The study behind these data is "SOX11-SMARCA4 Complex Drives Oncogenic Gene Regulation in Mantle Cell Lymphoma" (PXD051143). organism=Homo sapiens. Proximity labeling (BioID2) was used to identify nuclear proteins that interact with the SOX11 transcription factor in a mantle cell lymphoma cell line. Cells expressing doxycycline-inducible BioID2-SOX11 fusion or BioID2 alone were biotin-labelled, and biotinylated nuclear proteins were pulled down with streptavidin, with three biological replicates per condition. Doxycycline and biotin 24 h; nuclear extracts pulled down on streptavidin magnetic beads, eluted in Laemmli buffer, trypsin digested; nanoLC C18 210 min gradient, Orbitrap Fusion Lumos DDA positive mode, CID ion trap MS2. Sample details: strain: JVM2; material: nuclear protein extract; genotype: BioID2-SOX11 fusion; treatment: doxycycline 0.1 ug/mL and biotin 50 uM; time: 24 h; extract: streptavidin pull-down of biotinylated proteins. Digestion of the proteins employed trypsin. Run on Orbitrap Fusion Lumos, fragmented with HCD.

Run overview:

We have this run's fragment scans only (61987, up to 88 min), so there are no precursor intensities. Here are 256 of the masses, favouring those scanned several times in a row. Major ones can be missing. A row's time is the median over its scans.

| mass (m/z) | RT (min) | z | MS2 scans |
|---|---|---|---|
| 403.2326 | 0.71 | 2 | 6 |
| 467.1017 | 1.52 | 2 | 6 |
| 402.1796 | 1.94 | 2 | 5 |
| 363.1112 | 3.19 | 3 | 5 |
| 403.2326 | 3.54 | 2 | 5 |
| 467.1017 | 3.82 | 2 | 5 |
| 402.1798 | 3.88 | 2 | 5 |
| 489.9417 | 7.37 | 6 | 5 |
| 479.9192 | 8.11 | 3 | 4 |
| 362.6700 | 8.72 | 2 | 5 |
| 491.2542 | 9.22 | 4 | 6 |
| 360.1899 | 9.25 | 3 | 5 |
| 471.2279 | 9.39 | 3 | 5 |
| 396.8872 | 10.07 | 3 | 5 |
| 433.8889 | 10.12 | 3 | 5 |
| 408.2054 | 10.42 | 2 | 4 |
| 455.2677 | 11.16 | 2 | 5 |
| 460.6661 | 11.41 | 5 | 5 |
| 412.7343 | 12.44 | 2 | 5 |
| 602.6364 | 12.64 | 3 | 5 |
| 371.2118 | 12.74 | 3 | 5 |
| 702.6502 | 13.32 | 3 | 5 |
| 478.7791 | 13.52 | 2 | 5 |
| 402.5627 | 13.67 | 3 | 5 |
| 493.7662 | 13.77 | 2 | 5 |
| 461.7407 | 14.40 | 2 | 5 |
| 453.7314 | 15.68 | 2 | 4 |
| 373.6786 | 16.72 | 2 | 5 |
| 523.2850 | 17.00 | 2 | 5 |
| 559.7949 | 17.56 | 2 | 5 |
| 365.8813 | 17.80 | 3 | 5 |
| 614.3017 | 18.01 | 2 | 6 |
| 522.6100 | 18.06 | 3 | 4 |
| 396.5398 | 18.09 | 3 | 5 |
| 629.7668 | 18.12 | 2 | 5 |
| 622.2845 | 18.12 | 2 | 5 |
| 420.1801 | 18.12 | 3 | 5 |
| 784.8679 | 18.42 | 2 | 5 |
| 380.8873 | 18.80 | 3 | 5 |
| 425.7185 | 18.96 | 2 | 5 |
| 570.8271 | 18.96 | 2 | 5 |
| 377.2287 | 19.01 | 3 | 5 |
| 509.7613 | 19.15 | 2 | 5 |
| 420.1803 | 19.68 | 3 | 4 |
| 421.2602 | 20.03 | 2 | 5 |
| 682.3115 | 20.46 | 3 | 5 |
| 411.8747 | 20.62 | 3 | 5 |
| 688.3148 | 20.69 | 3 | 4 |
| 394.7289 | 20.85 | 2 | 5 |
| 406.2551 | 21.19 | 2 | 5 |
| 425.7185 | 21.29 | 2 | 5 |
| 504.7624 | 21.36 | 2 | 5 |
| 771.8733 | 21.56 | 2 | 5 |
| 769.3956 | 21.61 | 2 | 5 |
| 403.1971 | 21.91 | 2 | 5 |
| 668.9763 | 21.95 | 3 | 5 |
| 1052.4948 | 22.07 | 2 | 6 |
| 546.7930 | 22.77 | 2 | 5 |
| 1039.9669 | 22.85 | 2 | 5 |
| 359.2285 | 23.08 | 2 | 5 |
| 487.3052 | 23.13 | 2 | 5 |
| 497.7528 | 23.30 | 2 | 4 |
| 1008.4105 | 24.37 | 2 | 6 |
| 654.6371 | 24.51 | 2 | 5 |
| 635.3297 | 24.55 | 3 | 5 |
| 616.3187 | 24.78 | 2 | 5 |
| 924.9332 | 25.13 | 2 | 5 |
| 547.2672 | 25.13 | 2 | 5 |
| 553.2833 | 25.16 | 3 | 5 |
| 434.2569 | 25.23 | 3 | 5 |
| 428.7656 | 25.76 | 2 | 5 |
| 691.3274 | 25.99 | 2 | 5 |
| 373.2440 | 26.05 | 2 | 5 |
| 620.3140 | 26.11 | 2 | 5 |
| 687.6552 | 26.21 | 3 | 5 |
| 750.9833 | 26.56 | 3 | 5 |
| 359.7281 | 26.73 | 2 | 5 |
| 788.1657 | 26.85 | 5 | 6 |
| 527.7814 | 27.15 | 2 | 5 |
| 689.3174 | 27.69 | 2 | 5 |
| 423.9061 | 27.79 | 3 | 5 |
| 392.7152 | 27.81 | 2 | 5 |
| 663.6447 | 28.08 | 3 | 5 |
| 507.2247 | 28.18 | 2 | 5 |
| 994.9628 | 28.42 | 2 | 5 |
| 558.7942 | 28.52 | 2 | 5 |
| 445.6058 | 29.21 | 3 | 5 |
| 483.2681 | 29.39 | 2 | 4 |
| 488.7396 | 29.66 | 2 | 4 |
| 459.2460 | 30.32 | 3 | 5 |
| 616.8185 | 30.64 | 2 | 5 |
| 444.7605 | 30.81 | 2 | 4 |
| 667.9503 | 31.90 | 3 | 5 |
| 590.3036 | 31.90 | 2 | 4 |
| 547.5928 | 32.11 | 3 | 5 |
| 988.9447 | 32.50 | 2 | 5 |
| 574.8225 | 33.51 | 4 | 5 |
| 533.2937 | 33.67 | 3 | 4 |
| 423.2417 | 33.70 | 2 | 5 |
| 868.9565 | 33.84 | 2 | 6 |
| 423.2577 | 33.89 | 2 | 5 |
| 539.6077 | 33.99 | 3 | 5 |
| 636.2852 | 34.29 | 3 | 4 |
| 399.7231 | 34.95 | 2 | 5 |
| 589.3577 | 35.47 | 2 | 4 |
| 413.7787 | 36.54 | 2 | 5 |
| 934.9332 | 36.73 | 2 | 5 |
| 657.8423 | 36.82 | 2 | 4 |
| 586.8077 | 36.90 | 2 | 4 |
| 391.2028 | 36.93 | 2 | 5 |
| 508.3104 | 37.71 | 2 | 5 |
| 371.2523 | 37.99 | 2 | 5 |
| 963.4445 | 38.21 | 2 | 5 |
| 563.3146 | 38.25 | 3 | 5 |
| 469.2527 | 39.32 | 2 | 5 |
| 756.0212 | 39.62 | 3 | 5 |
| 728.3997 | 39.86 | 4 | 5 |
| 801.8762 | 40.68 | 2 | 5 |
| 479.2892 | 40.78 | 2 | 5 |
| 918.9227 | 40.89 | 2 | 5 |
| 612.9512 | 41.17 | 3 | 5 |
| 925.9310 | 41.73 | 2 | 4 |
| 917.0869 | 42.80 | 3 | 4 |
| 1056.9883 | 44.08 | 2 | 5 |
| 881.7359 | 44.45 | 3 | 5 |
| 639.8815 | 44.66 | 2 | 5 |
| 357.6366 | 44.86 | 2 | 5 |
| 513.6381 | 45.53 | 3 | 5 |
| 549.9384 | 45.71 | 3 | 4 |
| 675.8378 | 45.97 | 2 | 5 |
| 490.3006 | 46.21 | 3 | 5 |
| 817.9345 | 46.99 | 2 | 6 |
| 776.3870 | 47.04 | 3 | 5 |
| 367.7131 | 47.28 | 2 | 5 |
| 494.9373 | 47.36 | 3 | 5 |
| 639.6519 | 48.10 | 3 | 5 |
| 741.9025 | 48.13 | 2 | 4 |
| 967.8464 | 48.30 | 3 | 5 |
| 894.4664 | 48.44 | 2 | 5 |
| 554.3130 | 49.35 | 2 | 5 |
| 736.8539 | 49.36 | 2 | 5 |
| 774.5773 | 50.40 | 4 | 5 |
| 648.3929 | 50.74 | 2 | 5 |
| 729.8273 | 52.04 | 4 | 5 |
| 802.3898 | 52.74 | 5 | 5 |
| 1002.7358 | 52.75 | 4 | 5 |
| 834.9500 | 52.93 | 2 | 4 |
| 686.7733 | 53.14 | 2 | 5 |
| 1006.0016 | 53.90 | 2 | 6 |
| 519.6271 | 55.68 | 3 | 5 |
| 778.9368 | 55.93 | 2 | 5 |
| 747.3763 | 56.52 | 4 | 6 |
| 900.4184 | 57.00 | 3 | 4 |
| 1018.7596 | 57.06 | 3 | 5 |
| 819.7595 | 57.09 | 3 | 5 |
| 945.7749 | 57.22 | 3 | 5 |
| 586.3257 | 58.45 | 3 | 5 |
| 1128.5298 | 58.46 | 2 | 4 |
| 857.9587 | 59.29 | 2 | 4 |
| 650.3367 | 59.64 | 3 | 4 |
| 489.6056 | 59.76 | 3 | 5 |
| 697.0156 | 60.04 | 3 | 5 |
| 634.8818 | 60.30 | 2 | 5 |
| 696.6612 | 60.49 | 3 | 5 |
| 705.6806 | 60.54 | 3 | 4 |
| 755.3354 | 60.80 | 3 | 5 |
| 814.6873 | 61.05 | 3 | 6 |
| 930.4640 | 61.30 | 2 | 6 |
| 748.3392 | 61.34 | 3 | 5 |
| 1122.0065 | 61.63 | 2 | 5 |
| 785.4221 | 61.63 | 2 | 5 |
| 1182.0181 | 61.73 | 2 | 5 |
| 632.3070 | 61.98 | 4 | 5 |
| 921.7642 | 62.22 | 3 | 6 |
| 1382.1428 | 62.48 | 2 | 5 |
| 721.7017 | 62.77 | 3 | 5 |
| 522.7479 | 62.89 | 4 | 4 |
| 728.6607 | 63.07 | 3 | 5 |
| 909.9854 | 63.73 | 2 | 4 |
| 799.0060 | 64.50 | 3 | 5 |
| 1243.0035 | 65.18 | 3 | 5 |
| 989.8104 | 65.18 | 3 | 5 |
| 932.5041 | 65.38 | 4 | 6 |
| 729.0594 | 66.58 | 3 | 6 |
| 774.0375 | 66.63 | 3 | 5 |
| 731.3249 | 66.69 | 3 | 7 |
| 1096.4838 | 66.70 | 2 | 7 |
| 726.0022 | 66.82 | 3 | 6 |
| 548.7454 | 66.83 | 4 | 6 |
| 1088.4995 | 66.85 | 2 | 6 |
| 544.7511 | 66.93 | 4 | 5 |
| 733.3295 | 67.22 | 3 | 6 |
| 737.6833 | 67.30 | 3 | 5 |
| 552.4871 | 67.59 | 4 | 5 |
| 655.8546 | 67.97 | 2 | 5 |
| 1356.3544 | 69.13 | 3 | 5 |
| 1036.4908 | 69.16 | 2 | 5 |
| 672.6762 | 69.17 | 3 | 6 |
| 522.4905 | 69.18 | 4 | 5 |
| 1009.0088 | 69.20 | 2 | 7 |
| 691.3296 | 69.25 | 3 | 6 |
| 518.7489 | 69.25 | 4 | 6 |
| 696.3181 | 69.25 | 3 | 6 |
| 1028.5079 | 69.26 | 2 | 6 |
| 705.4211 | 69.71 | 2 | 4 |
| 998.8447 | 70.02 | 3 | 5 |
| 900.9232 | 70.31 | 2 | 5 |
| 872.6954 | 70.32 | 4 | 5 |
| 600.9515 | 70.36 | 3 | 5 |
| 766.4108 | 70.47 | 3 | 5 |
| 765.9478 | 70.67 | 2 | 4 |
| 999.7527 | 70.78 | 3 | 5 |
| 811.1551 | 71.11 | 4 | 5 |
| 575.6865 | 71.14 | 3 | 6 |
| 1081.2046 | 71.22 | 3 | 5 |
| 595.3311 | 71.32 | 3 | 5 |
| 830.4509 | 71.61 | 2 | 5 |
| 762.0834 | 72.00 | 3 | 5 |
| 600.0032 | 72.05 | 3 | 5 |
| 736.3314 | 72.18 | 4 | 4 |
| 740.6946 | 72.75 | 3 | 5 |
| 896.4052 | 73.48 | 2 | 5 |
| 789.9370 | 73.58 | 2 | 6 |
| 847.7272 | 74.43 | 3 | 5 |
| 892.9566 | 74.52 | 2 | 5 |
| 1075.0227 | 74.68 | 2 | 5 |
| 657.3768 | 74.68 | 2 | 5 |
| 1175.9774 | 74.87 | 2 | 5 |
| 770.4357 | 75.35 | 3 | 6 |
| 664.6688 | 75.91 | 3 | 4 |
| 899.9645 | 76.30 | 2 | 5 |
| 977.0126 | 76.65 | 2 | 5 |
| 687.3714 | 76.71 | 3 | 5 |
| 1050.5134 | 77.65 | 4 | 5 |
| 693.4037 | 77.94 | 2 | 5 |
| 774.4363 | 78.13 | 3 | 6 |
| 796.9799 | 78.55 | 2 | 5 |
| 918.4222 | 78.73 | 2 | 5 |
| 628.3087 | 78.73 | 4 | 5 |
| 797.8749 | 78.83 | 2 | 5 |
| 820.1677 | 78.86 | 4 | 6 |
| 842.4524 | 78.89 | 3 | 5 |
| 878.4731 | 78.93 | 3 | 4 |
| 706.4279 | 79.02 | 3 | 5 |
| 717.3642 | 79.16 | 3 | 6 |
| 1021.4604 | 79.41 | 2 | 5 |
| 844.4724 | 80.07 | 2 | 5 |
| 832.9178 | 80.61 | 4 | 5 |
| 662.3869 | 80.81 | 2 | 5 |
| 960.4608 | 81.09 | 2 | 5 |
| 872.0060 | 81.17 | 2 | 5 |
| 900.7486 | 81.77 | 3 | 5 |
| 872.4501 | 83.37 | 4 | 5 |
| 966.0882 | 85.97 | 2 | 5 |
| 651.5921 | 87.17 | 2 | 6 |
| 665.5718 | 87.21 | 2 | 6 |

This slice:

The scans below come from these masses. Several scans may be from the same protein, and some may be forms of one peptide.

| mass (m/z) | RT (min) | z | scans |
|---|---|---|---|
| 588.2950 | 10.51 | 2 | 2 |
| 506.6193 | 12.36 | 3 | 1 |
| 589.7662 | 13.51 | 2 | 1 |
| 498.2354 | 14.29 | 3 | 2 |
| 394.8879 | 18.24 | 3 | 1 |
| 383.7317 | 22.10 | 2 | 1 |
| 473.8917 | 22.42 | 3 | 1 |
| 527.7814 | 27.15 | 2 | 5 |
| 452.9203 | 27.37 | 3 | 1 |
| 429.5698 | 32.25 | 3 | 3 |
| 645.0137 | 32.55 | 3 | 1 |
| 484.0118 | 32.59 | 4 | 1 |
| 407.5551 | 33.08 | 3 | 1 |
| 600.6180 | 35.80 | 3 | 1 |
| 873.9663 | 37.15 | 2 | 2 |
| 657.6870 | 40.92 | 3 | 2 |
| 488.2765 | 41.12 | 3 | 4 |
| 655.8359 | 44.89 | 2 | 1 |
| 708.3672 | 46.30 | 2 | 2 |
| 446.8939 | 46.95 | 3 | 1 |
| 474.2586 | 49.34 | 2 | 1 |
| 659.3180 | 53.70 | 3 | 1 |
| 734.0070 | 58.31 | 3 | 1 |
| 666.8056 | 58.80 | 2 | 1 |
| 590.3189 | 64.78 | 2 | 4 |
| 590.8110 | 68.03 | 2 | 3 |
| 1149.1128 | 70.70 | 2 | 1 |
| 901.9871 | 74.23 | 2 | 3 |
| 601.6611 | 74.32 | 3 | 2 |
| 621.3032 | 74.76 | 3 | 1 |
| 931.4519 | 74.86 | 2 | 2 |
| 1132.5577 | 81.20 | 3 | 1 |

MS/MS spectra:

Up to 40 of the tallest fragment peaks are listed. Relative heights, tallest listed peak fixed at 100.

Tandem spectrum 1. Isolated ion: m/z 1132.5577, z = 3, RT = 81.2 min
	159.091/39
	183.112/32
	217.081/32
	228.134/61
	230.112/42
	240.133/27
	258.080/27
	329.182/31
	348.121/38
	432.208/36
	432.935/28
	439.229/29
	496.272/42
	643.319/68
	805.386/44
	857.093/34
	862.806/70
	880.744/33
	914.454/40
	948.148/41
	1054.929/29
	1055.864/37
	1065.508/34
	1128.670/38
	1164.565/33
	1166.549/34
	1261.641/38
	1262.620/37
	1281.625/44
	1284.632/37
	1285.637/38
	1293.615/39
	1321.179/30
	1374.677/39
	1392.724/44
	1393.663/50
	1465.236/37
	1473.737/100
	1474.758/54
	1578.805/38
Proposed peptide: no peptide assigned

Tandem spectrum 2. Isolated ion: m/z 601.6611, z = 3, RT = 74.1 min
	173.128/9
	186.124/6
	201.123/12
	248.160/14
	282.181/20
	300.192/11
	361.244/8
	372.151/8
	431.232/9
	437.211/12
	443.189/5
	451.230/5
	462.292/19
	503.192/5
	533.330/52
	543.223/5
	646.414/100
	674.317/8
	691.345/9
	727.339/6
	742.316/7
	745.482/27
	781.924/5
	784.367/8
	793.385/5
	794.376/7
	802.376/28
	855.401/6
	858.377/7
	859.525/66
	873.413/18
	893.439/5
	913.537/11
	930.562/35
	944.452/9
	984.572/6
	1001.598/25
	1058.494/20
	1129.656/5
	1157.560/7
Proposed peptide: ISVMGGEQAANVLATITK (near certain, 99%)
From: Methylcrotonoyl-CoA carboxylase beta chain, mitochondrial (MCCC2, Q9HCC0)
Fragment matches: 248.160 = y2+; 361.244 = y3+; 462.292 = y4+; 533.330 = y5+; 646.414 = y6+; 745.482 = y7+; 859.525 = y8+; 930.562 = y9+; 1001.598 = y10+; 1129.656 = y11+; 201.123 = b2+; 300.192 = b3+; 431.232 = b4+; 674.317 = b7+; 802.376 = b8+; 873.413 = b9+; 944.452 = b10+; 1058.494 = b11+; 1157.560 = b12+; 913.537 = y9-NH3+; 984.572 = y10-NH3+; 282.181 = b3-H2O+; 784.367 = b8-H2O+; 855.401 = b9-H2O+; 173.128 = a2+; 372.151 = internal GGEQ

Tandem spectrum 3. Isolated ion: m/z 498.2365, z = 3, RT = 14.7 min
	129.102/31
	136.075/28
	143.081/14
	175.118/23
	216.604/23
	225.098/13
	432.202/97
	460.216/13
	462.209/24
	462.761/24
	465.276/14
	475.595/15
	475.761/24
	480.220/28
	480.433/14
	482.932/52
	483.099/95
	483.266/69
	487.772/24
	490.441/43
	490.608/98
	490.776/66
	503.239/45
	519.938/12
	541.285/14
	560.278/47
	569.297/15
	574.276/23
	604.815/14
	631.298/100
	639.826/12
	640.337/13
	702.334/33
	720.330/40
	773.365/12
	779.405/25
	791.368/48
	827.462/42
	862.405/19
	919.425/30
Proposed peptide: TGRFEEAAGAAPC[Carbamidomethyl]R (near certain, 99%)
From: Transducin beta-like protein 2 (TBL2, Q9Y4P3)
Fragment matches: 175.118 = y1+; 432.202 = y3+; 216.604 = y3++; 503.239 = y4+; 574.276 = y5+; 631.298 = y6+; 702.334 = y7+; 773.365 = y8+; 720.330 = b6+; 791.368 = b7+; 862.405 = b8+; 919.425 = b9+; 460.216 = b9++

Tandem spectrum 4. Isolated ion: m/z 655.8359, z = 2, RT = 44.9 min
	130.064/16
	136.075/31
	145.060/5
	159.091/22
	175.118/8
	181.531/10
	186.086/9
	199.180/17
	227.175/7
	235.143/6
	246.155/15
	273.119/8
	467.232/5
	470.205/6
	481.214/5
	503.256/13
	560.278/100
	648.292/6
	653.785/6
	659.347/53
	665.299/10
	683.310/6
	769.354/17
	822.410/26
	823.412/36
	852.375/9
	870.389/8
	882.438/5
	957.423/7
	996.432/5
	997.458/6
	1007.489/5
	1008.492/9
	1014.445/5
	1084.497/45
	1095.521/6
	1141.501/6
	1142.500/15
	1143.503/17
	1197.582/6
Proposed peptide: ILSDIGLEYC[Carbamidomethyl]K (near certain, 99%)
From: Activity-dependent neuroprotector homeobox protein (ADNP, Q9H2P0)
Fragment matches: 470.205 = y3+; 769.354 = y6+; 882.438 = y7+; 997.458 = y8+; 1084.497 = y9+; 1197.582 = y10+; 227.175 = b2+; 199.180 = a2+; 136.075 = Y immonium
Probable second peptide in the scan: NAHSATTWSGQYVGGAEAR [z=3] - 175.118 = y1+; 186.086 = b2+; 246.155 = y2+; 481.214 = b5+; 503.256 = y5+; 560.278 = y6+; 659.347 = y7+; 683.310 = b7+; 822.410 = y8+; 1007.489 = y10+; 1141.501 = b11+

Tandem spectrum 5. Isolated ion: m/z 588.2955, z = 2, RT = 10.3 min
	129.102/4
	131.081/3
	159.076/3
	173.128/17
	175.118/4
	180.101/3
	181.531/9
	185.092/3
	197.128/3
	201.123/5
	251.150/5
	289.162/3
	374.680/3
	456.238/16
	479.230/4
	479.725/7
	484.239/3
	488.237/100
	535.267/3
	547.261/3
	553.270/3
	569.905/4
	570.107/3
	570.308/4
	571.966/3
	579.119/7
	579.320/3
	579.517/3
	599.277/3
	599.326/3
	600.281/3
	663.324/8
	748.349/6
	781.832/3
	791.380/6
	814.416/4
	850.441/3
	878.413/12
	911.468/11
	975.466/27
Proposed peptide: SLPSQQM[Oxidation]VNR (near certain, 99%)
From: Activity-dependent neuroprotector homeobox protein (ADNP, Q9H2P0)
Fragment matches: 175.118 = y1+; 289.162 = y2+; 535.267 = y4+; 663.324 = y5+; 791.380 = y6+; 878.413 = y7+; 975.466 = y8+; 488.237 = y8++; 201.123 = b2+; 599.326 = y5-CH4SO+; 814.416 = y7-CH4SO+; 911.468 = y8-CH4SO+; 456.238 = y8-CH4SO++; 479.230 = y8-H2O++; 479.725 = y8-NH3++; 173.128 = a2+; 185.092 = internal PS

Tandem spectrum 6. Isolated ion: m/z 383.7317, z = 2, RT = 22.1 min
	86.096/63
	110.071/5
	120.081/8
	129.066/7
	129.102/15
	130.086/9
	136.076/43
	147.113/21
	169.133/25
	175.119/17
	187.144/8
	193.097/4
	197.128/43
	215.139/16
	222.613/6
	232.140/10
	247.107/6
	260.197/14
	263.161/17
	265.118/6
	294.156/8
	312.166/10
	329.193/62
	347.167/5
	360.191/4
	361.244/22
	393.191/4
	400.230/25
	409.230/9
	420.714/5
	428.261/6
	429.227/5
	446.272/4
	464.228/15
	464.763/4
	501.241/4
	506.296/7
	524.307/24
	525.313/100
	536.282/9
Proposed peptide: AGIPVPGR (near certain, 99%)
From: ZZ-type zinc finger-containing protein 3 (ZZZ3, Q8IYH5)
Fragment matches: 175.119 = y1+; 232.140 = y2+; 329.193 = y3+; 428.261 = y4+; 525.313 = y5+; 263.161 = y5++; 129.066 = b2+; 312.166 = y3-NH3+; 169.133 = internal PV-CO; 197.128 = internal PV; 86.096 = L/I immonium

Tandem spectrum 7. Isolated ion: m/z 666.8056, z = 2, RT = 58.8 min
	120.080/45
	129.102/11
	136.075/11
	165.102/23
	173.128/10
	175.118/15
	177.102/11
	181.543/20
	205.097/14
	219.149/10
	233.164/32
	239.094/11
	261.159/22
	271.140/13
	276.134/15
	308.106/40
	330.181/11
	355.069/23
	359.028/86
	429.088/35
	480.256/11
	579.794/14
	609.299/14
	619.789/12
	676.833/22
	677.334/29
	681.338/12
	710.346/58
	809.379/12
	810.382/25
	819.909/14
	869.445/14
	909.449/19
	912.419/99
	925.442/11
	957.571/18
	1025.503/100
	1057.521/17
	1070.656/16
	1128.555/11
Proposed peptide: FC[Carbamidomethyl]IW[Oxidation]TESAFR (very likely, 90%)
From: Large ribosomal subunit protein uL4 (RPL4, P36578)
Fragment matches: 175.118 = y1+; 480.256 = y4+; 609.299 = y5+; 710.346 = y6+; 912.419 = y7+; 1025.503 = y8+; 308.106 = b2+; 120.080 = F immonium

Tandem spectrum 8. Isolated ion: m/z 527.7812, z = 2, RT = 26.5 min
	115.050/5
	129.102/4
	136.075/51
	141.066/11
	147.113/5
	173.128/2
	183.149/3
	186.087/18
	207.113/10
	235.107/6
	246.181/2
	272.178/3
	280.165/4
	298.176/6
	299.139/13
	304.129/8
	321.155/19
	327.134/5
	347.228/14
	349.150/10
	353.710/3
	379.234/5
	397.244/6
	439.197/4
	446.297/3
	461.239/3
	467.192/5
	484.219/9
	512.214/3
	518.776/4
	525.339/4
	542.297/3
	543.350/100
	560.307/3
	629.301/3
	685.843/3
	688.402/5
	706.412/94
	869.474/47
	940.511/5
Proposed peptide: GGAYYPVTVK (near certain, 99%)
From: Methylcrotonoyl-CoA carboxylase beta chain, mitochondrial (MCCC2, Q9HCC0)
Fragment matches: 147.113 = y1+; 246.181 = y2+; 347.228 = y3+; 446.297 = y4+; 543.350 = y5+; 272.178 = y5++; 706.412 = y6+; 353.710 = y6++; 869.474 = y7+; 940.511 = y8+; 115.050 = b2+; 186.087 = b3+; 349.150 = b4+; 512.214 = b5+; 129.102 = y1-H2O+; 525.339 = y5-H2O+; 688.402 = y6-H2O+; 321.155 = a4+; 484.219 = a5+; 518.776 = precursor-H2O++; 207.113 = internal AY-CO; 235.107 = internal AY; 280.165 = internal PVT-H2O; 298.176 = internal PVT; 299.139 = internal YY-CO; 327.134 = internal YY; 397.244 = internal PVTV; 461.239 = internal YPVT; 136.075 = Y immonium

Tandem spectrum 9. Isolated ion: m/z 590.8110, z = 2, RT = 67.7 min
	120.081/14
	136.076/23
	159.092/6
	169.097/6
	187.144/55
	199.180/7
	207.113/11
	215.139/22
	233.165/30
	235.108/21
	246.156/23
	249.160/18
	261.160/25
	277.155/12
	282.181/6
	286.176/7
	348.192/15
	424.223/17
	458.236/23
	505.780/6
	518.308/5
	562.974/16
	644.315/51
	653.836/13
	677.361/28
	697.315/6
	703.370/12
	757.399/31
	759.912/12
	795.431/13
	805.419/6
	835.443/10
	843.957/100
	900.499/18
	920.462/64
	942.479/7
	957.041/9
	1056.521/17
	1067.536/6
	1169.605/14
Proposed peptide: FLYIWPN[Deamidated]AR (near certain, 98%)
From: Methylcrotonoyl-CoA carboxylase beta chain, mitochondrial (MCCC2, Q9HCC0)
Fragment matches: 246.156 = y2+; 458.236 = y4+; 644.315 = y5+; 757.399 = y6+; 920.462 = y7+; 261.160 = b2+; 424.223 = b3+; 233.165 = a2+; 120.081 = F immonium; 136.076 = Y immonium; 159.092 = W immonium

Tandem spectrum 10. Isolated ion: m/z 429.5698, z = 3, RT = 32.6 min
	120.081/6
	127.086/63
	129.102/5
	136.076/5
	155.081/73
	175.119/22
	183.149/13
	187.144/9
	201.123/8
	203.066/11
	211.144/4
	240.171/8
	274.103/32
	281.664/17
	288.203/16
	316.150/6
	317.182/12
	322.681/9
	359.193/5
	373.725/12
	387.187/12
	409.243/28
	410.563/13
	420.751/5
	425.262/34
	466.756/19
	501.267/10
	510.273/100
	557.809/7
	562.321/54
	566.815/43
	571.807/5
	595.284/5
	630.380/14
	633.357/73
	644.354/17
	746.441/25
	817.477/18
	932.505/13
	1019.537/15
Proposed peptide: GPISDALAHHLR (near certain, 99%)
From: Activity-dependent neuroprotector homeobox protein (ADNP, Q9H2P0)
Fragment matches: 175.119 = y1+; 288.203 = y2+; 425.262 = y3+; 562.321 = y4+; 281.664 = y4++; 633.357 = y5+; 317.182 = y5++; 746.441 = y6+; 373.725 = y6++; 817.477 = y7+; 409.243 = y7++; 932.505 = y8+; 466.756 = y8++; 1019.537 = y9+; 510.273 = y9++; 566.815 = y10++; 410.563 = y11+++; 155.081 = b2+; 501.267 = y9-H2O++; 557.809 = y10-H2O++; 127.086 = a2+; 240.171 = a3+; 183.149 = internal PI-CO; 201.123 = internal IS; 203.066 = internal SD; 211.144 = internal PI; 274.103 = internal SDA; 316.150 = internal ISD; 387.187 = internal ISDA

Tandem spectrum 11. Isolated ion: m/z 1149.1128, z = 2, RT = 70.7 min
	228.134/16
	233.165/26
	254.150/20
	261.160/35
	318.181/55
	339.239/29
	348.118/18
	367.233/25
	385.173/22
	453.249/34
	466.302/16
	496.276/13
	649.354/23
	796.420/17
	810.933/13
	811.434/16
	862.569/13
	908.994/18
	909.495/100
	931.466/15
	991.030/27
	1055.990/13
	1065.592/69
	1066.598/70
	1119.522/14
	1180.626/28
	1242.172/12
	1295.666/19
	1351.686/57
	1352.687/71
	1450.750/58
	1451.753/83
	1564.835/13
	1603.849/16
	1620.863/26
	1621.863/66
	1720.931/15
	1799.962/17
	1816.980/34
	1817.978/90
Proposed peptide: IFGYPVGIVGNN[Deamidated]GVLFSESAKK (near certain, 99%)
From: Methylcrotonoyl-CoA carboxylase beta chain, mitochondrial (MCCC2, Q9HCC0)
Fragment matches: 649.354 = y6+; 796.420 = y7+; 909.495 = y8+; 1065.592 = y10+; 1180.626 = y11+; 1351.686 = y13+; 1450.750 = y14+; 1620.863 = y16+; 810.933 = y16++; 1816.980 = y18+; 908.994 = y18++; 261.160 = b2+; 318.181 = b3+; 1799.962 = y18-NH3+; 233.165 = a2+; 254.150 = internal PVG; 367.233 = internal PVGI; 466.302 = internal PVGIV; 811.434 = y16++ isotope; 1066.598 = y10+ isotope; 1352.687 = y13+ isotope; 1451.753 = y14+ isotope

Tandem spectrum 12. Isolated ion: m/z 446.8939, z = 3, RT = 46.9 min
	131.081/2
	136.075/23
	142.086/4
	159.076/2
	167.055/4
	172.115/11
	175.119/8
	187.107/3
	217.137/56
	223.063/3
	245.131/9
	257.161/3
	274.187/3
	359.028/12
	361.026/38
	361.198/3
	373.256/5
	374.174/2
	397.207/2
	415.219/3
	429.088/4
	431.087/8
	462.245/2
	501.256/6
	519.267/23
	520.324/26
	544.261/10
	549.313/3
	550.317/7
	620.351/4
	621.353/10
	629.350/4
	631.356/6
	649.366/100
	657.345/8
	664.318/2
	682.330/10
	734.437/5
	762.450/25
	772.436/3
Proposed peptide: K[Carboxymethyl]LDELYGTWR (likely, 75%)
From: Large ribosomal subunit protein uL4 (RPL4, P36578), if the peptide is right
Fragment matches: 175.119 = y1+; 361.198 = y2+; 462.245 = y3+; 519.267 = y4+; 682.330 = y5+; 415.219 = b3+; 544.261 = b4+; 657.345 = b5+; 501.256 = y4-H2O+; 664.318 = y5-H2O+; 142.086 = b2-NH3++; 397.207 = b3-H2O+; 629.350 = a5+; 136.075 = Y immonium

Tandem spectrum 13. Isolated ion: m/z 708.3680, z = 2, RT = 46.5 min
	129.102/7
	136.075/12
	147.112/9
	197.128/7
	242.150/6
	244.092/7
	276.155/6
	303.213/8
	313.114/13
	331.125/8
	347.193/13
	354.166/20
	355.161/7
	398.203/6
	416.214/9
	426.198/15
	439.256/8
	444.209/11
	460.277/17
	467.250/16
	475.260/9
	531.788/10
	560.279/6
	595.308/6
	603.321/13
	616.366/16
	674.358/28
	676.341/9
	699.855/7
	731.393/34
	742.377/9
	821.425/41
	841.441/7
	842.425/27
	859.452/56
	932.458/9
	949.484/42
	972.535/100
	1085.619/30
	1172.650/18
Proposed peptide: GDASLLQDGVLAEK (very likely, 90%)
From: PHD finger protein 12 (PHF12, Q96QT6)
Fragment matches: 147.112 = y1+; 276.155 = y2+; 347.193 = y3+; 460.277 = y4+; 616.366 = y6+; 731.393 = y7+; 859.452 = y8+; 972.535 = y9+; 1085.619 = y10+; 1172.650 = y11+; 244.092 = b3+; 331.125 = b4+; 444.209 = b5+; 129.102 = y1-H2O+; 841.441 = y8-H2O+; 842.425 = y8-NH3+; 313.114 = b4-H2O+; 426.198 = b5-H2O+; 416.214 = a5+; 699.855 = precursor-NH3++; 242.150 = internal LQ

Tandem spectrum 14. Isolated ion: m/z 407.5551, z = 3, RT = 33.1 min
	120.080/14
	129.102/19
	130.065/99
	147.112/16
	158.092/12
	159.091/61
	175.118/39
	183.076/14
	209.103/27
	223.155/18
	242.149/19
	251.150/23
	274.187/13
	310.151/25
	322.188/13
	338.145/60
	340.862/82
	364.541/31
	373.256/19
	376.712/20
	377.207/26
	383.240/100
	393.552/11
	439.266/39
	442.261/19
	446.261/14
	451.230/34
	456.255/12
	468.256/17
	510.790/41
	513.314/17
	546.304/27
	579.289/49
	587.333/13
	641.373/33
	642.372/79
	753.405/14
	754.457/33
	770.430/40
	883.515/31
Proposed peptide: ELSLVEVEFR (very likely, 90%)
From: Short transient receptor potential channel 1 (TRPC1, P48995)
Fragment matches: 175.118 = y1+; 322.188 = y2+; 451.230 = y3+; 546.304 = y9++; 364.541 = y9+++; 770.430 = b7+; 158.092 = y1-NH3+; 120.080 = F immonium

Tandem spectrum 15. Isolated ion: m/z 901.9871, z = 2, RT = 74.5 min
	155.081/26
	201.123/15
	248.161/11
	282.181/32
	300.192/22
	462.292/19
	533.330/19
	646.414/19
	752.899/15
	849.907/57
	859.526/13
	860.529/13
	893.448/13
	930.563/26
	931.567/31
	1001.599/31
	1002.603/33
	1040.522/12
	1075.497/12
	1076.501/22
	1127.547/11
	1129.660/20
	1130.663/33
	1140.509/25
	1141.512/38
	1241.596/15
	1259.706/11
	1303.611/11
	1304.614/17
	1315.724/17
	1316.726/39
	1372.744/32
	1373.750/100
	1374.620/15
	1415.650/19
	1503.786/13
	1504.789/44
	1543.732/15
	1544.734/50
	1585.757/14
The same neutral mass as scan 2, at another charge and at about the same time. Recurring here: scan 2's y2+, y4+, y5+, y6+, y8+, y9+, y10+ and y11+.
Proposed peptide: ISVMGGEQAANVLATITK (near certain, 99%)
From: Methylcrotonoyl-CoA carboxylase beta chain, mitochondrial (MCCC2, Q9HCC0)
Fragment matches: 248.161 = y2+; 462.292 = y4+; 533.330 = y5+; 646.414 = y6+; 859.526 = y8+; 930.563 = y9+; 1001.599 = y10+; 1129.660 = y11+; 1315.724 = y13+; 1372.744 = y14+; 1503.786 = y15+; 201.123 = b2+; 300.192 = b3+; 282.181 = b3-H2O+; 860.529 = y8+ isotope; 1002.603 = y10+ isotope

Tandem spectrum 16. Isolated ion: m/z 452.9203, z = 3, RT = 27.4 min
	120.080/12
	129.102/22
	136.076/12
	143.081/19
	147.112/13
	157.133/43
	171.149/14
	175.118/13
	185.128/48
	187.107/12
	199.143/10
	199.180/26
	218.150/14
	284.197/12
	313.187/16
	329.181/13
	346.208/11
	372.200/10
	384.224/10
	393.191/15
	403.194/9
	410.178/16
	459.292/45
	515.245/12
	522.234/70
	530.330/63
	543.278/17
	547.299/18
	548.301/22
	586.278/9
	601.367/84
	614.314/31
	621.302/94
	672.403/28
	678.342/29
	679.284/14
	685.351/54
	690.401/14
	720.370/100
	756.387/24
Proposed peptide: VDK[Carboxymethyl]AAAAAAALQAK (likely, 70%)
From: Large ribosomal subunit protein uL4 (RPL4, P36578), if the peptide is right
Fragment matches: 147.112 = y1+; 218.150 = y2+; 346.208 = y3+; 459.292 = y4+; 530.330 = y5+; 601.367 = y6+; 672.403 = y7+; 543.278 = b5+; 614.314 = b6+; 685.351 = b7+; 756.387 = b8+; 129.102 = y1-H2O+; 329.181 = y3-NH3+; 187.107 = a2+; 313.187 = internal ALQ; 384.224 = internal AALQ

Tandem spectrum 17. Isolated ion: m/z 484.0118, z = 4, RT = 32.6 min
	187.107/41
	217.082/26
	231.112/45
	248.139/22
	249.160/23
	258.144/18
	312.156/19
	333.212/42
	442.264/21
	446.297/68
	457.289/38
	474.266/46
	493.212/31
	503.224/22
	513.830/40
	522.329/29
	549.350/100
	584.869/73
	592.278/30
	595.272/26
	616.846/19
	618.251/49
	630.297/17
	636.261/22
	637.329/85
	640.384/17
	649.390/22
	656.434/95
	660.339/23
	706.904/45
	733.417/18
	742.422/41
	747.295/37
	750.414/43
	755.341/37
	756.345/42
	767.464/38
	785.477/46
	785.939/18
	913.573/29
Proposed peptide: QFSSADEAALKEPIIK[Carboxymethyl]K (toss-up, 60%); else QFSSADEAALKEPIIKK[Carboxymethyl] (long shot, 15%)
From: Methylcrotonoyl-CoA carboxylase beta chain, mitochondrial (MCCC2, Q9HCC0), if the peptide is right
Fragment matches (best match): 333.212 = y2+; 446.297 = y3+; 656.434 = y5+; 785.477 = y6+; 913.573 = y7+; 457.289 = y7++; 513.830 = y8++; 549.350 = y9++; 584.869 = y10++; 649.390 = y11++; 706.904 = y12++; 742.422 = y13++; 785.939 = y14++; 636.261 = b6+; 767.464 = y6-H2O+; 640.384 = y11-H2O++; 733.417 = y13-H2O++; 503.224 = b5-H2O+; 618.251 = b6-H2O+; 747.295 = b7-H2O+; 630.297 = b12-H2O++; 248.139 = a2+; 258.144 = internal KE; 442.264 = internal ALKE

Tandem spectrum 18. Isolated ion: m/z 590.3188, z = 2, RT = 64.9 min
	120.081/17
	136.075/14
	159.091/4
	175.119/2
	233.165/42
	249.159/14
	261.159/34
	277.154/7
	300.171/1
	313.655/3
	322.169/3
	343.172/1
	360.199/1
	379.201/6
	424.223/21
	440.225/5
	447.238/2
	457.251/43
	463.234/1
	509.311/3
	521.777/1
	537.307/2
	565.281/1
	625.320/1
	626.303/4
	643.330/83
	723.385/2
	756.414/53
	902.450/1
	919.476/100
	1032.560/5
Relative to scan 9, the neutral mass is about 0.98 Da lighter. Recurring here: scan 9's b2+ and b3+. Shifted by that mass: scan 9's y4+ to 457.251, y5+ to 643.330, y6+ to 756.414, y7+ to 919.476.
Proposed peptide: FLYIWPNAR (near certain, 99%)
From: Methylcrotonoyl-CoA carboxylase beta chain, mitochondrial (MCCC2, Q9HCC0)
Fragment matches: 175.119 = y1+; 360.199 = y3+; 457.251 = y4+; 643.330 = y5+; 322.169 = y5++; 756.414 = y6+; 919.476 = y7+; 1032.560 = y8+; 261.159 = b2+; 424.223 = b3+; 537.307 = b4+; 723.385 = b5+; 343.172 = y3-NH3+; 440.225 = y4-NH3+; 626.303 = y5-NH3+; 313.655 = y5-NH3++; 902.450 = y7-NH3+; 233.165 = a2+; 509.311 = a4+; 249.159 = internal LY-CO; 277.154 = internal LY; 300.171 = internal IW; 463.234 = internal YIW; 120.081 = F immonium; 136.075 = Y immonium; 159.091 = W immonium

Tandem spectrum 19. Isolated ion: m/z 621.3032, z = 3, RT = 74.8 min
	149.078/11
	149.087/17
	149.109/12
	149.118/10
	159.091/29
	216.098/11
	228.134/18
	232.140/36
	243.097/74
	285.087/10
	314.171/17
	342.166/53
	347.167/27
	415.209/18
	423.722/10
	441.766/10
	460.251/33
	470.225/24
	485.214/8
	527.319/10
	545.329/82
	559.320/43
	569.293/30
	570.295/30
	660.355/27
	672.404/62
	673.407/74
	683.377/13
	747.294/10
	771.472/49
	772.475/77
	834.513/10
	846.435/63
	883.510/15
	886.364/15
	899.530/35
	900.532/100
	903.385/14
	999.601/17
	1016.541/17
Proposed peptide: NTTWEDVGLWDPSLTK (very likely, 90%)
From: Activity-dependent neuroprotector homeobox protein (ADNP, Q9H2P0)
Fragment matches: 545.329 = y5+; 660.355 = y6+; 846.435 = y7+; 423.722 = y7++; 1016.541 = y9+; 216.098 = b2+; 747.294 = b6+; 903.385 = b8+; 527.319 = y5-H2O+; 415.209 = y7-NH3++; 485.214 = b4-H2O+; 886.364 = b8-NH3+; 159.091 = W immonium

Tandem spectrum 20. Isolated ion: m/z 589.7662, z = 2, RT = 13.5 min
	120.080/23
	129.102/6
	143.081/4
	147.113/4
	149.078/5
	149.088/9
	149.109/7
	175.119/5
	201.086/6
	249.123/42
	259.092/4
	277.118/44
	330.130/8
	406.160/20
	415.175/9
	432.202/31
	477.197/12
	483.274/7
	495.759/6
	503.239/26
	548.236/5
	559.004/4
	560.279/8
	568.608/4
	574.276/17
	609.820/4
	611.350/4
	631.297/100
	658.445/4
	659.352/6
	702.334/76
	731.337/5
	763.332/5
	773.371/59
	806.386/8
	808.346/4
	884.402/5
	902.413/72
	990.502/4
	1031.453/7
Against scan 3, the neutral mass is about 314.17 Da lighter. The peaks in common include scan 3's y1+, y3+, y4+, y5+, y6+, y7+ and y8+. Shifted by that mass: scan 3's b6+ to 406.160 (b3+ here), b7+ to 477.197 (b4+ here), b8+ to 548.236 (b5+ here).
Proposed peptide: FEEAAGAAPC[Carbamidomethyl]R (near certain, 99%)
From: Transducin beta-like protein 2 (TBL2, Q9Y4P3)
Fragment matches: 175.119 = y1+; 432.202 = y3+; 503.239 = y4+; 574.276 = y5+; 631.297 = y6+; 702.334 = y7+; 773.371 = y8+; 902.413 = y9+; 1031.453 = y10+; 277.118 = b2+; 406.160 = b3+; 477.197 = b4+; 548.236 = b5+; 415.175 = y3-NH3+; 884.402 = y9-H2O+; 249.123 = a2+; 143.081 = internal AA; 201.086 = internal EA; 259.092 = internal EE; 330.130 = internal EEA; 120.080 = F immonium

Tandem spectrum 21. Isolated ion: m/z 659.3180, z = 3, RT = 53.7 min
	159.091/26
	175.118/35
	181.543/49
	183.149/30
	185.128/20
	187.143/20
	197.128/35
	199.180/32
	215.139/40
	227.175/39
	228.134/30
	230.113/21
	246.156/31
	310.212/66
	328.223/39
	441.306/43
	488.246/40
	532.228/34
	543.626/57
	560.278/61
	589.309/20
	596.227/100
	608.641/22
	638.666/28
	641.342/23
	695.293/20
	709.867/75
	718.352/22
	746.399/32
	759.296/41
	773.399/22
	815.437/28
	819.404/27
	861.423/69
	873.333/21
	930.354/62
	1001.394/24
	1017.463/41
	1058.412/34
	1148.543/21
Proposed peptide: ITLIIGGSYGAGNYGM[Oxidation]C[Carbamidomethyl]GR (near certain, 99%)
From: Methylcrotonoyl-CoA carboxylase beta chain, mitochondrial (MCCC2, Q9HCC0)
Fragment matches: 175.118 = y1+; 596.227 = y5+; 759.296 = y6+; 873.333 = y7+; 930.354 = y8+; 1001.394 = y9+; 1058.412 = y10+; 215.139 = b2+; 328.223 = b3+; 441.306 = b4+; 532.228 = y5-CH4SO+; 695.293 = y6-CH4SO+; 197.128 = b2-H2O+; 310.212 = b3-H2O+; 187.143 = a2+; 228.134 = internal IGG

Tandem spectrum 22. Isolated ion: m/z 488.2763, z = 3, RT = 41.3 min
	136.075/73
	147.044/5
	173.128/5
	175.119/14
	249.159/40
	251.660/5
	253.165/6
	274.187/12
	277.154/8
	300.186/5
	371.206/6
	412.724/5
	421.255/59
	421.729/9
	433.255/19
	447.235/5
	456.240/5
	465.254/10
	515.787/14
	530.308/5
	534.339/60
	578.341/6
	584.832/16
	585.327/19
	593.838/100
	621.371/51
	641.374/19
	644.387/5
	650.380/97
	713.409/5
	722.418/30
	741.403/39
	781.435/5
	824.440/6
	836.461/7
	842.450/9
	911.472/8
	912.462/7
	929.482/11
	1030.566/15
Proposed peptide: YLRPPNTSLFVR (near certain, 99%)
From: Serine/arginine-rich splicing factor 10 (SRSF10, O75494)
Fragment matches: 175.119 = y1+; 274.187 = y2+; 421.255 = y3+; 534.339 = y4+; 621.371 = y5+; 722.418 = y6+; 836.461 = y7+; 1030.566 = y9+; 515.787 = y9++; 593.838 = y10++; 650.380 = y11++; 277.154 = b2+; 433.255 = b3+; 530.308 = b4+; 741.403 = b6+; 371.206 = b6++; 842.450 = b7+; 421.729 = b7++; 929.482 = b8+; 584.832 = y10-H2O++; 585.327 = y10-NH3++; 641.374 = y11-H2O++; 824.440 = b7-H2O+; 412.724 = b7-H2O++; 911.472 = b8-H2O+; 912.462 = b8-NH3+; 456.240 = b8-H2O++; 249.159 = a2+; 713.409 = a6+; 465.254 = internal RPPN; 136.075 = Y immonium

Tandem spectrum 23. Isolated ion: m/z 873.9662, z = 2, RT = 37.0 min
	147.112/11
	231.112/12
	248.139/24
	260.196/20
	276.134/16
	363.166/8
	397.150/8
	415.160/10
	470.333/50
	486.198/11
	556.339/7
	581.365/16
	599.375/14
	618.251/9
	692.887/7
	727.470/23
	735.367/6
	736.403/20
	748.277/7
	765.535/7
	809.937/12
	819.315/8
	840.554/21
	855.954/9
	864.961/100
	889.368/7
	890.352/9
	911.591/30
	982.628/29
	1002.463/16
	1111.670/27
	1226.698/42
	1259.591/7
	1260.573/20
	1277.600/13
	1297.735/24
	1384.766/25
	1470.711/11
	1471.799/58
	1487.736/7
Proposed peptide: QFSSADEAALKEPIIK (near certain, 99%)
From: Methylcrotonoyl-CoA carboxylase beta chain, mitochondrial (MCCC2, Q9HCC0)
Fragment matches: 147.112 = y1+; 260.196 = y2+; 470.333 = y4+; 599.375 = y5+; 727.470 = y6+; 840.554 = y7+; 911.591 = y8+; 982.628 = y9+; 1111.670 = y10+; 556.339 = y10++; 1226.698 = y11+; 1297.735 = y12+; 1384.766 = y13+; 692.887 = y13++; 1471.799 = y14+; 736.403 = y14++; 809.937 = y15++; 276.134 = b2+; 363.166 = b3+; 1277.600 = b12+; 1487.736 = b14+; 581.365 = y5-H2O+; 618.251 = b6-H2O+; 748.277 = b7-NH3+; 819.315 = b8-NH3+; 889.368 = b9-H2O+; 890.352 = b9-NH3+; 1259.591 = b12-H2O+; 1260.573 = b12-NH3+; 1470.711 = b14-NH3+; 735.367 = b14-H2O++; 248.139 = a2+; 864.961 = precursor-H2O++

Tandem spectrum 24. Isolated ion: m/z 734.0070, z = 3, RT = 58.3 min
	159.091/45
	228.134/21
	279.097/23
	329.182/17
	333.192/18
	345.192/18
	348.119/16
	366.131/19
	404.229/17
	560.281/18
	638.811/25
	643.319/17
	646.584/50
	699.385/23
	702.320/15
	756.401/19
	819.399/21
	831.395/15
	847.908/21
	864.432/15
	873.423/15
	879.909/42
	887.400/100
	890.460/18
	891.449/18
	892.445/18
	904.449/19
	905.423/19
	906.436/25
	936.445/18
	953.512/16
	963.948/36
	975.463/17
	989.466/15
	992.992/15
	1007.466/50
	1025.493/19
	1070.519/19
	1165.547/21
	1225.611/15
Proposed peptide: WSDGSM[Oxidation]SLHLGNEVFDVYK (toss-up, 60%)
From: RNA polymerase-associated protein LEO1 (LEO1, Q8WVC0), if the peptide is right
Fragment matches: 1070.519 = y9+; 906.436 = y16++; 963.948 = y17++; 1007.466 = y18++; 975.463 = y18-CH4SO++; 159.091 = W immonium

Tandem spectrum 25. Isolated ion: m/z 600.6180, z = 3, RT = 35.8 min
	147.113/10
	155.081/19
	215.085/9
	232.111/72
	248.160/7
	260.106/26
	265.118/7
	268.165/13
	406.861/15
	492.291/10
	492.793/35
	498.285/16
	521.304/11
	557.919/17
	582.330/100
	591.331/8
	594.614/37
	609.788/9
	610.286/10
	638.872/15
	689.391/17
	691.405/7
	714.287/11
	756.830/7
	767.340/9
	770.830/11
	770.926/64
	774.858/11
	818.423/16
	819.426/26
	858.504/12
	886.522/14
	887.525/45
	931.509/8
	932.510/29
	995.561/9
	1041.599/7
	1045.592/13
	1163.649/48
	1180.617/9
Proposed peptide: no confident match

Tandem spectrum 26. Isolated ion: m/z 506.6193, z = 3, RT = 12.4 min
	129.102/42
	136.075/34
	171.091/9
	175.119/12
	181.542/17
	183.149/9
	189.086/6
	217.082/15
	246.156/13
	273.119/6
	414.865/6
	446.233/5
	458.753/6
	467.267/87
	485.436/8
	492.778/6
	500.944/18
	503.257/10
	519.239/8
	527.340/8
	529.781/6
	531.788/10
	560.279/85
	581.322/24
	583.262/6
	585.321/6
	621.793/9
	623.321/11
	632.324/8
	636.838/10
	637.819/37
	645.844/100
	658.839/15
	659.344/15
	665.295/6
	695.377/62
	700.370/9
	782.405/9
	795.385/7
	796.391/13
Proposed peptide: KVEVEPPPDRPVR (near certain, 99%)
From: Bromodomain-containing protein 9 (BRD9, Q9H8M2)
Fragment matches: 175.119 = y1+; 527.340 = y4+; 467.267 = y8++; 531.788 = y9++; 581.322 = y10++; 645.844 = y11++; 695.377 = y12++; 585.321 = b5+; 458.753 = y8-NH3++; 636.838 = y11-H2O++; 500.944 = precursor-NH3+++

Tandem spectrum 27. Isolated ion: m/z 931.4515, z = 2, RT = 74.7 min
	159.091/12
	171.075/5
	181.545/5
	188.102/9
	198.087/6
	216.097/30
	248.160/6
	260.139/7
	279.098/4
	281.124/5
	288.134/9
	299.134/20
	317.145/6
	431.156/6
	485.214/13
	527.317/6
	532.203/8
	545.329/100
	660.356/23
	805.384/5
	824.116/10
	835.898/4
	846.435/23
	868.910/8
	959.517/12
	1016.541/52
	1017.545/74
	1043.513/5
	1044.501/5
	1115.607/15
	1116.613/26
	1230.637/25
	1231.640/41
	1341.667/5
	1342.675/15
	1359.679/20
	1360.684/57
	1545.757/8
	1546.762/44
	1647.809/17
Same neutral mass as scan 19, at another charge and at about the same time. Shared peaks include that scan's b2+, y5+, y6+, y7+ and y9+.
Proposed peptide: NTTWEDVGLWDPSLTK (near certain, 99%)
From: Activity-dependent neuroprotector homeobox protein (ADNP, Q9H2P0)
Fragment matches: 248.160 = y2+; 545.329 = y5+; 660.356 = y6+; 846.435 = y7+; 959.517 = y8+; 1016.541 = y9+; 1115.607 = y10+; 1230.637 = y11+; 1359.679 = y12+; 1545.757 = y13+; 216.097 = b2+; 317.145 = b3+; 527.317 = y5-H2O+; 1341.667 = y12-H2O+; 198.087 = b2-H2O+; 299.134 = b3-H2O+; 485.214 = b4-H2O+; 188.102 = a2+; 260.139 = internal TW-CO; 288.134 = internal TW; 431.156 = internal WED; 532.203 = internal TWED; 159.091 = W immonium

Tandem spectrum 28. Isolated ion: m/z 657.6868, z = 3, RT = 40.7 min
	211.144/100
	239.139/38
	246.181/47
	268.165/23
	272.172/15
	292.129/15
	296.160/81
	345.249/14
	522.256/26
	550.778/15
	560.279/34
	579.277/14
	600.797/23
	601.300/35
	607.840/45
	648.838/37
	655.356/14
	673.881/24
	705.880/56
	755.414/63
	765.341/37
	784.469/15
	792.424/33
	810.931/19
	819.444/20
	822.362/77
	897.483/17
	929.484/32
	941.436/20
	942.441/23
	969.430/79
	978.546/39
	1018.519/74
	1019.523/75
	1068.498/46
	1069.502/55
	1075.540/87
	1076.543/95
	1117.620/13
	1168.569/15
Proposed peptide: IGYQVTAM[Oxidation]IGHTNVVVPR (very likely, 90%)
From: Activity-dependent neuroprotector homeobox protein (ADNP, Q9H2P0)
Fragment matches: 272.172 = y2+; 784.469 = y7+; 978.546 = y9+; 655.356 = y12++; 705.880 = y13++; 755.414 = y14++; 819.444 = y15++; 929.484 = y17++; 673.881 = y13-CH4SO++; 810.931 = y15-NH3++; 897.483 = y17-CH4SO++

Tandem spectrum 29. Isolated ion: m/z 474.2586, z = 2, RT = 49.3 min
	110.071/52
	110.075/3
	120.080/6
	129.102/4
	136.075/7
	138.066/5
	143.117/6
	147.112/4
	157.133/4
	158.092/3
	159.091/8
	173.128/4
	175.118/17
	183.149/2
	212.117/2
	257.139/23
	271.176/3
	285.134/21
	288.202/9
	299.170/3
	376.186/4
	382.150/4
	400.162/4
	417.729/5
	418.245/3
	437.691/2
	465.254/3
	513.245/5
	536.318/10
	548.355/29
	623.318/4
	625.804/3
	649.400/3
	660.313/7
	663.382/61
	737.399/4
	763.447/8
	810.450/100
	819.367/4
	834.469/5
Proposed peptide: HFDLFLR (near certain, 99%)
From: MSL complex subunit 3 (MSL3, Q8N5Y2)
Fragment matches: 175.118 = y1+; 288.202 = y2+; 548.355 = y4+; 663.382 = y5+; 810.450 = y6+; 285.134 = b2+; 400.162 = b3+; 513.245 = b4+; 660.313 = b5+; 158.092 = y1-NH3+; 271.176 = y2-NH3+; 418.245 = y3-NH3+; 382.150 = b3-H2O+; 257.139 = a2+; 465.254 = precursor-H2O++; 376.186 = internal FDL; 110.071 = H immonium; 120.080 = F immonium

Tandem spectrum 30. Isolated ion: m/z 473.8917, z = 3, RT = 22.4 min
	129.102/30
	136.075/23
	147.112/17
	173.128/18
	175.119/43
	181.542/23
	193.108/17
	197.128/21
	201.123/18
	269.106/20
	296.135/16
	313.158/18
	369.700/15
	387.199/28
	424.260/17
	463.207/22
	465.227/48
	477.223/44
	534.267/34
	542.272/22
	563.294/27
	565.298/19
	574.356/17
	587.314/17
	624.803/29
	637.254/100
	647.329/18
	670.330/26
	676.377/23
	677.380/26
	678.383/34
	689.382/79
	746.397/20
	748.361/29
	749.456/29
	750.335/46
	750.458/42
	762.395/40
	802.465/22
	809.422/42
Proposed peptide: GTHFVQLC[Carbamidomethyl]C[Propionamide]QR (likely, 75%)
From: Methylcrotonoyl-CoA carboxylase beta chain, mitochondrial (MCCC2, Q9HCC0), if the peptide is right
Fragment matches: 175.119 = y1+; 477.223 = y3+; 637.254 = y4+; 750.335 = y5+; 296.135 = b3+; 542.272 = b5+; 670.330 = b6+

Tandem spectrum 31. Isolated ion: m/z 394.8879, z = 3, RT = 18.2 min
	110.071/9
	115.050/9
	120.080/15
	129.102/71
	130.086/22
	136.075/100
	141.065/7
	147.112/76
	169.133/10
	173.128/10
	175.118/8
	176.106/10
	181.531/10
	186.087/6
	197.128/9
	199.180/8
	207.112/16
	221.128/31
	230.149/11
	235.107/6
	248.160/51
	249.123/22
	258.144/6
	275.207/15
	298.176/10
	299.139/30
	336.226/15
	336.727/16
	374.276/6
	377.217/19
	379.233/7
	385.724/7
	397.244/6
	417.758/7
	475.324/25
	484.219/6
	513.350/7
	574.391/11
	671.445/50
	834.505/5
Compared with scan 8, this peptide measures about 128.09 Da heavier. Recurring here: that scan's b2+, b3+ and y1+. Shifted by that mass, divided by the ion's charge: scan 8's y2+ to 374.276 (y3+ here), y3+ to 475.324 (y4+ here), y4+ to 574.391 (y5+ here), y5+ to 671.445 (y6+ here), y5++ to 336.226 (y6++ here).
Proposed peptide: GGAYYPVTVKK (near certain, 99%)
From: Methylcrotonoyl-CoA carboxylase beta chain, mitochondrial (MCCC2, Q9HCC0)
Fragment matches: 147.112 = y1+; 275.207 = y2+; 374.276 = y3+; 475.324 = y4+; 574.391 = y5+; 671.445 = y6+; 336.226 = y6++; 834.505 = y7+; 417.758 = y7++; 115.050 = b2+; 186.087 = b3+; 129.102 = y1-H2O+; 130.086 = y1-NH3+; 169.133 = internal PV-CO; 197.128 = internal PV; 207.112 = internal AY-CO; 235.107 = internal AY; 298.176 = internal PVT; 397.244 = internal PVTV; 136.075 = Y immonium

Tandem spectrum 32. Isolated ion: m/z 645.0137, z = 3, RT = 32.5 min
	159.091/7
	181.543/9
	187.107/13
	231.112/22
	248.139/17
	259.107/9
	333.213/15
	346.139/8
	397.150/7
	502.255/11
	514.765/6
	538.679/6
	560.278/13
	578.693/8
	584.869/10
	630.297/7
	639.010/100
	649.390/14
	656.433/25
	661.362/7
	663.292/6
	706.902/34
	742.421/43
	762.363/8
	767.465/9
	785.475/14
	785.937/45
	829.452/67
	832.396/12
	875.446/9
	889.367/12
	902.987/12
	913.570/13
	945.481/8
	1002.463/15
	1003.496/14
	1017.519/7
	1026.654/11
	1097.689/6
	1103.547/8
Proposed peptide: QFSSADEAALKEPIIK[Carboxymethyl]K (toss-up, 40%); else QFSSADEAALKEPIIKK[Carboxymethyl] (long shot, 35%)
From: Methylcrotonoyl-CoA carboxylase beta chain, mitochondrial (MCCC2, Q9HCC0), if the peptide is right
Fragment matches (best match): 333.213 = y2+; 656.433 = y5+; 785.475 = y6+; 913.570 = y7+; 1026.654 = y8+; 1097.689 = y9+; 584.869 = y10++; 649.390 = y11++; 706.902 = y12++; 742.421 = y13++; 785.937 = y14++; 829.452 = y15++; 902.987 = y16++; 767.465 = y6-H2O+; 259.107 = b2-NH3+; 346.139 = b3-NH3+; 889.367 = b9-H2O+; 630.297 = b12-H2O++; 248.139 = a2+; 639.010 = precursor-H2O+++

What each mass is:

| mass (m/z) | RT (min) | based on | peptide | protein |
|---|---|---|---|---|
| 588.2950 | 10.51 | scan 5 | SLPSQQM[Oxidation]VNR | ADNP |
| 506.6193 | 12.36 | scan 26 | KVEVEPPPDRPVR | BRD9 |
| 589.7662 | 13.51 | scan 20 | FEEAAGAAPC[Carbamidomethyl]R | TBL2 |
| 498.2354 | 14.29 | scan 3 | TGRFEEAAGAAPC[Carbamidomethyl]R | TBL2 |
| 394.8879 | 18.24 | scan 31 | GGAYYPVTVKK | MCCC2 |
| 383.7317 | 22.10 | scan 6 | AGIPVPGR | ZZZ3 |
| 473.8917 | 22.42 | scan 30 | GTHFVQLC[Carbamidomethyl]C[Propionamide]QR (uncertain) | MCCC2, if the peptide is right |
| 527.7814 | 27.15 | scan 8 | GGAYYPVTVK | MCCC2 |
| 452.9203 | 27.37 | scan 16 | VDK[Carboxymethyl]AAAAAAALQAK (uncertain) | RPL4, if the peptide is right |
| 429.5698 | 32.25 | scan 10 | GPISDALAHHLR | ADNP |
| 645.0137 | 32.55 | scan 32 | QFSSADEAALKEPIIK[Carboxymethyl]K (only a guess) | MCCC2, if the peptide is right |
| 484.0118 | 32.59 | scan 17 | QFSSADEAALKEPIIK[Carboxymethyl]K (uncertain) | MCCC2, if the peptide is right |
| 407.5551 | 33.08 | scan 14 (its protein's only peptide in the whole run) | ELSLVEVEFR | TRPC1 (rests on one peptide) |
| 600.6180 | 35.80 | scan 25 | unknown | - |
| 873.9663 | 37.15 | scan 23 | QFSSADEAALKEPIIK | MCCC2 |
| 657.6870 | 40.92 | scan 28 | IGYQVTAM[Oxidation]IGHTNVVVPR | ADNP |
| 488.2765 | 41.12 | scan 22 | YLRPPNTSLFVR | SRSF10 |
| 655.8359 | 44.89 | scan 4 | ILSDIGLEYC[Carbamidomethyl]K | ADNP |
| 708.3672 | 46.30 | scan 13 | GDASLLQDGVLAEK | PHF12 |
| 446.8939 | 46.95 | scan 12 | K[Carboxymethyl]LDELYGTWR (uncertain) | RPL4, if the peptide is right |
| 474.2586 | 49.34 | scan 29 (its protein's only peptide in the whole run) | HFDLFLR | MSL3 (rests on one peptide) |
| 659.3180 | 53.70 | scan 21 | ITLIIGGSYGAGNYGM[Oxidation]C[Carbamidomethyl]GR | MCCC2 |
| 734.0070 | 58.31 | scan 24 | WSDGSM[Oxidation]SLHLGNEVFDVYK (uncertain) | LEO1, if the peptide is right |
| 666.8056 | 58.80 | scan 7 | FC[Carbamidomethyl]IW[Oxidation]TESAFR | RPL4 |
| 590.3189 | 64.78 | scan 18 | FLYIWPNAR | MCCC2 |
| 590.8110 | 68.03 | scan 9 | FLYIWPN[Deamidated]AR | MCCC2 |
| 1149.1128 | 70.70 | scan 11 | IFGYPVGIVGNN[Deamidated]GVLFSESAKK | MCCC2 |
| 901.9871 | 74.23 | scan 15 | ISVMGGEQAANVLATITK | MCCC2 |
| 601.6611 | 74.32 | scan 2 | ISVMGGEQAANVLATITK | MCCC2 |
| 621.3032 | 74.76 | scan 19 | NTTWEDVGLWDPSLTK | ADNP |
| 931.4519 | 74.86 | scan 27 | NTTWEDVGLWDPSLTK | ADNP |
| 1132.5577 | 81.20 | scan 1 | unknown | - |

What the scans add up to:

- Scans 2, 8, 9, 11, 15, 18, 21, 23 and 31: 7 peptides of Methylcrotonoyl-CoA carboxylase beta chain, mitochondrial (MCCC2, Q9HCC0). These scans cover residues 142-152, 362-383, 437-455, 461-487 and 496-511 of its 563 residues. Scans 17, 30 and 32 may belong here too.
- Scans 3 and 20: 2 peptides of Transducin beta-like protein 2 (TBL2, Q9Y4P3). These scans cover residues 323-336 of its 447 residues.
- Scans 4, 5, 10, 19, 27 and 28: 5 peptides of Activity-dependent neuroprotector homeobox protein (ADNP, Q9H2P0). These scans cover residues 22-32, 50-65, 247-264, 297-306 and 633-644 of its 1102 residues.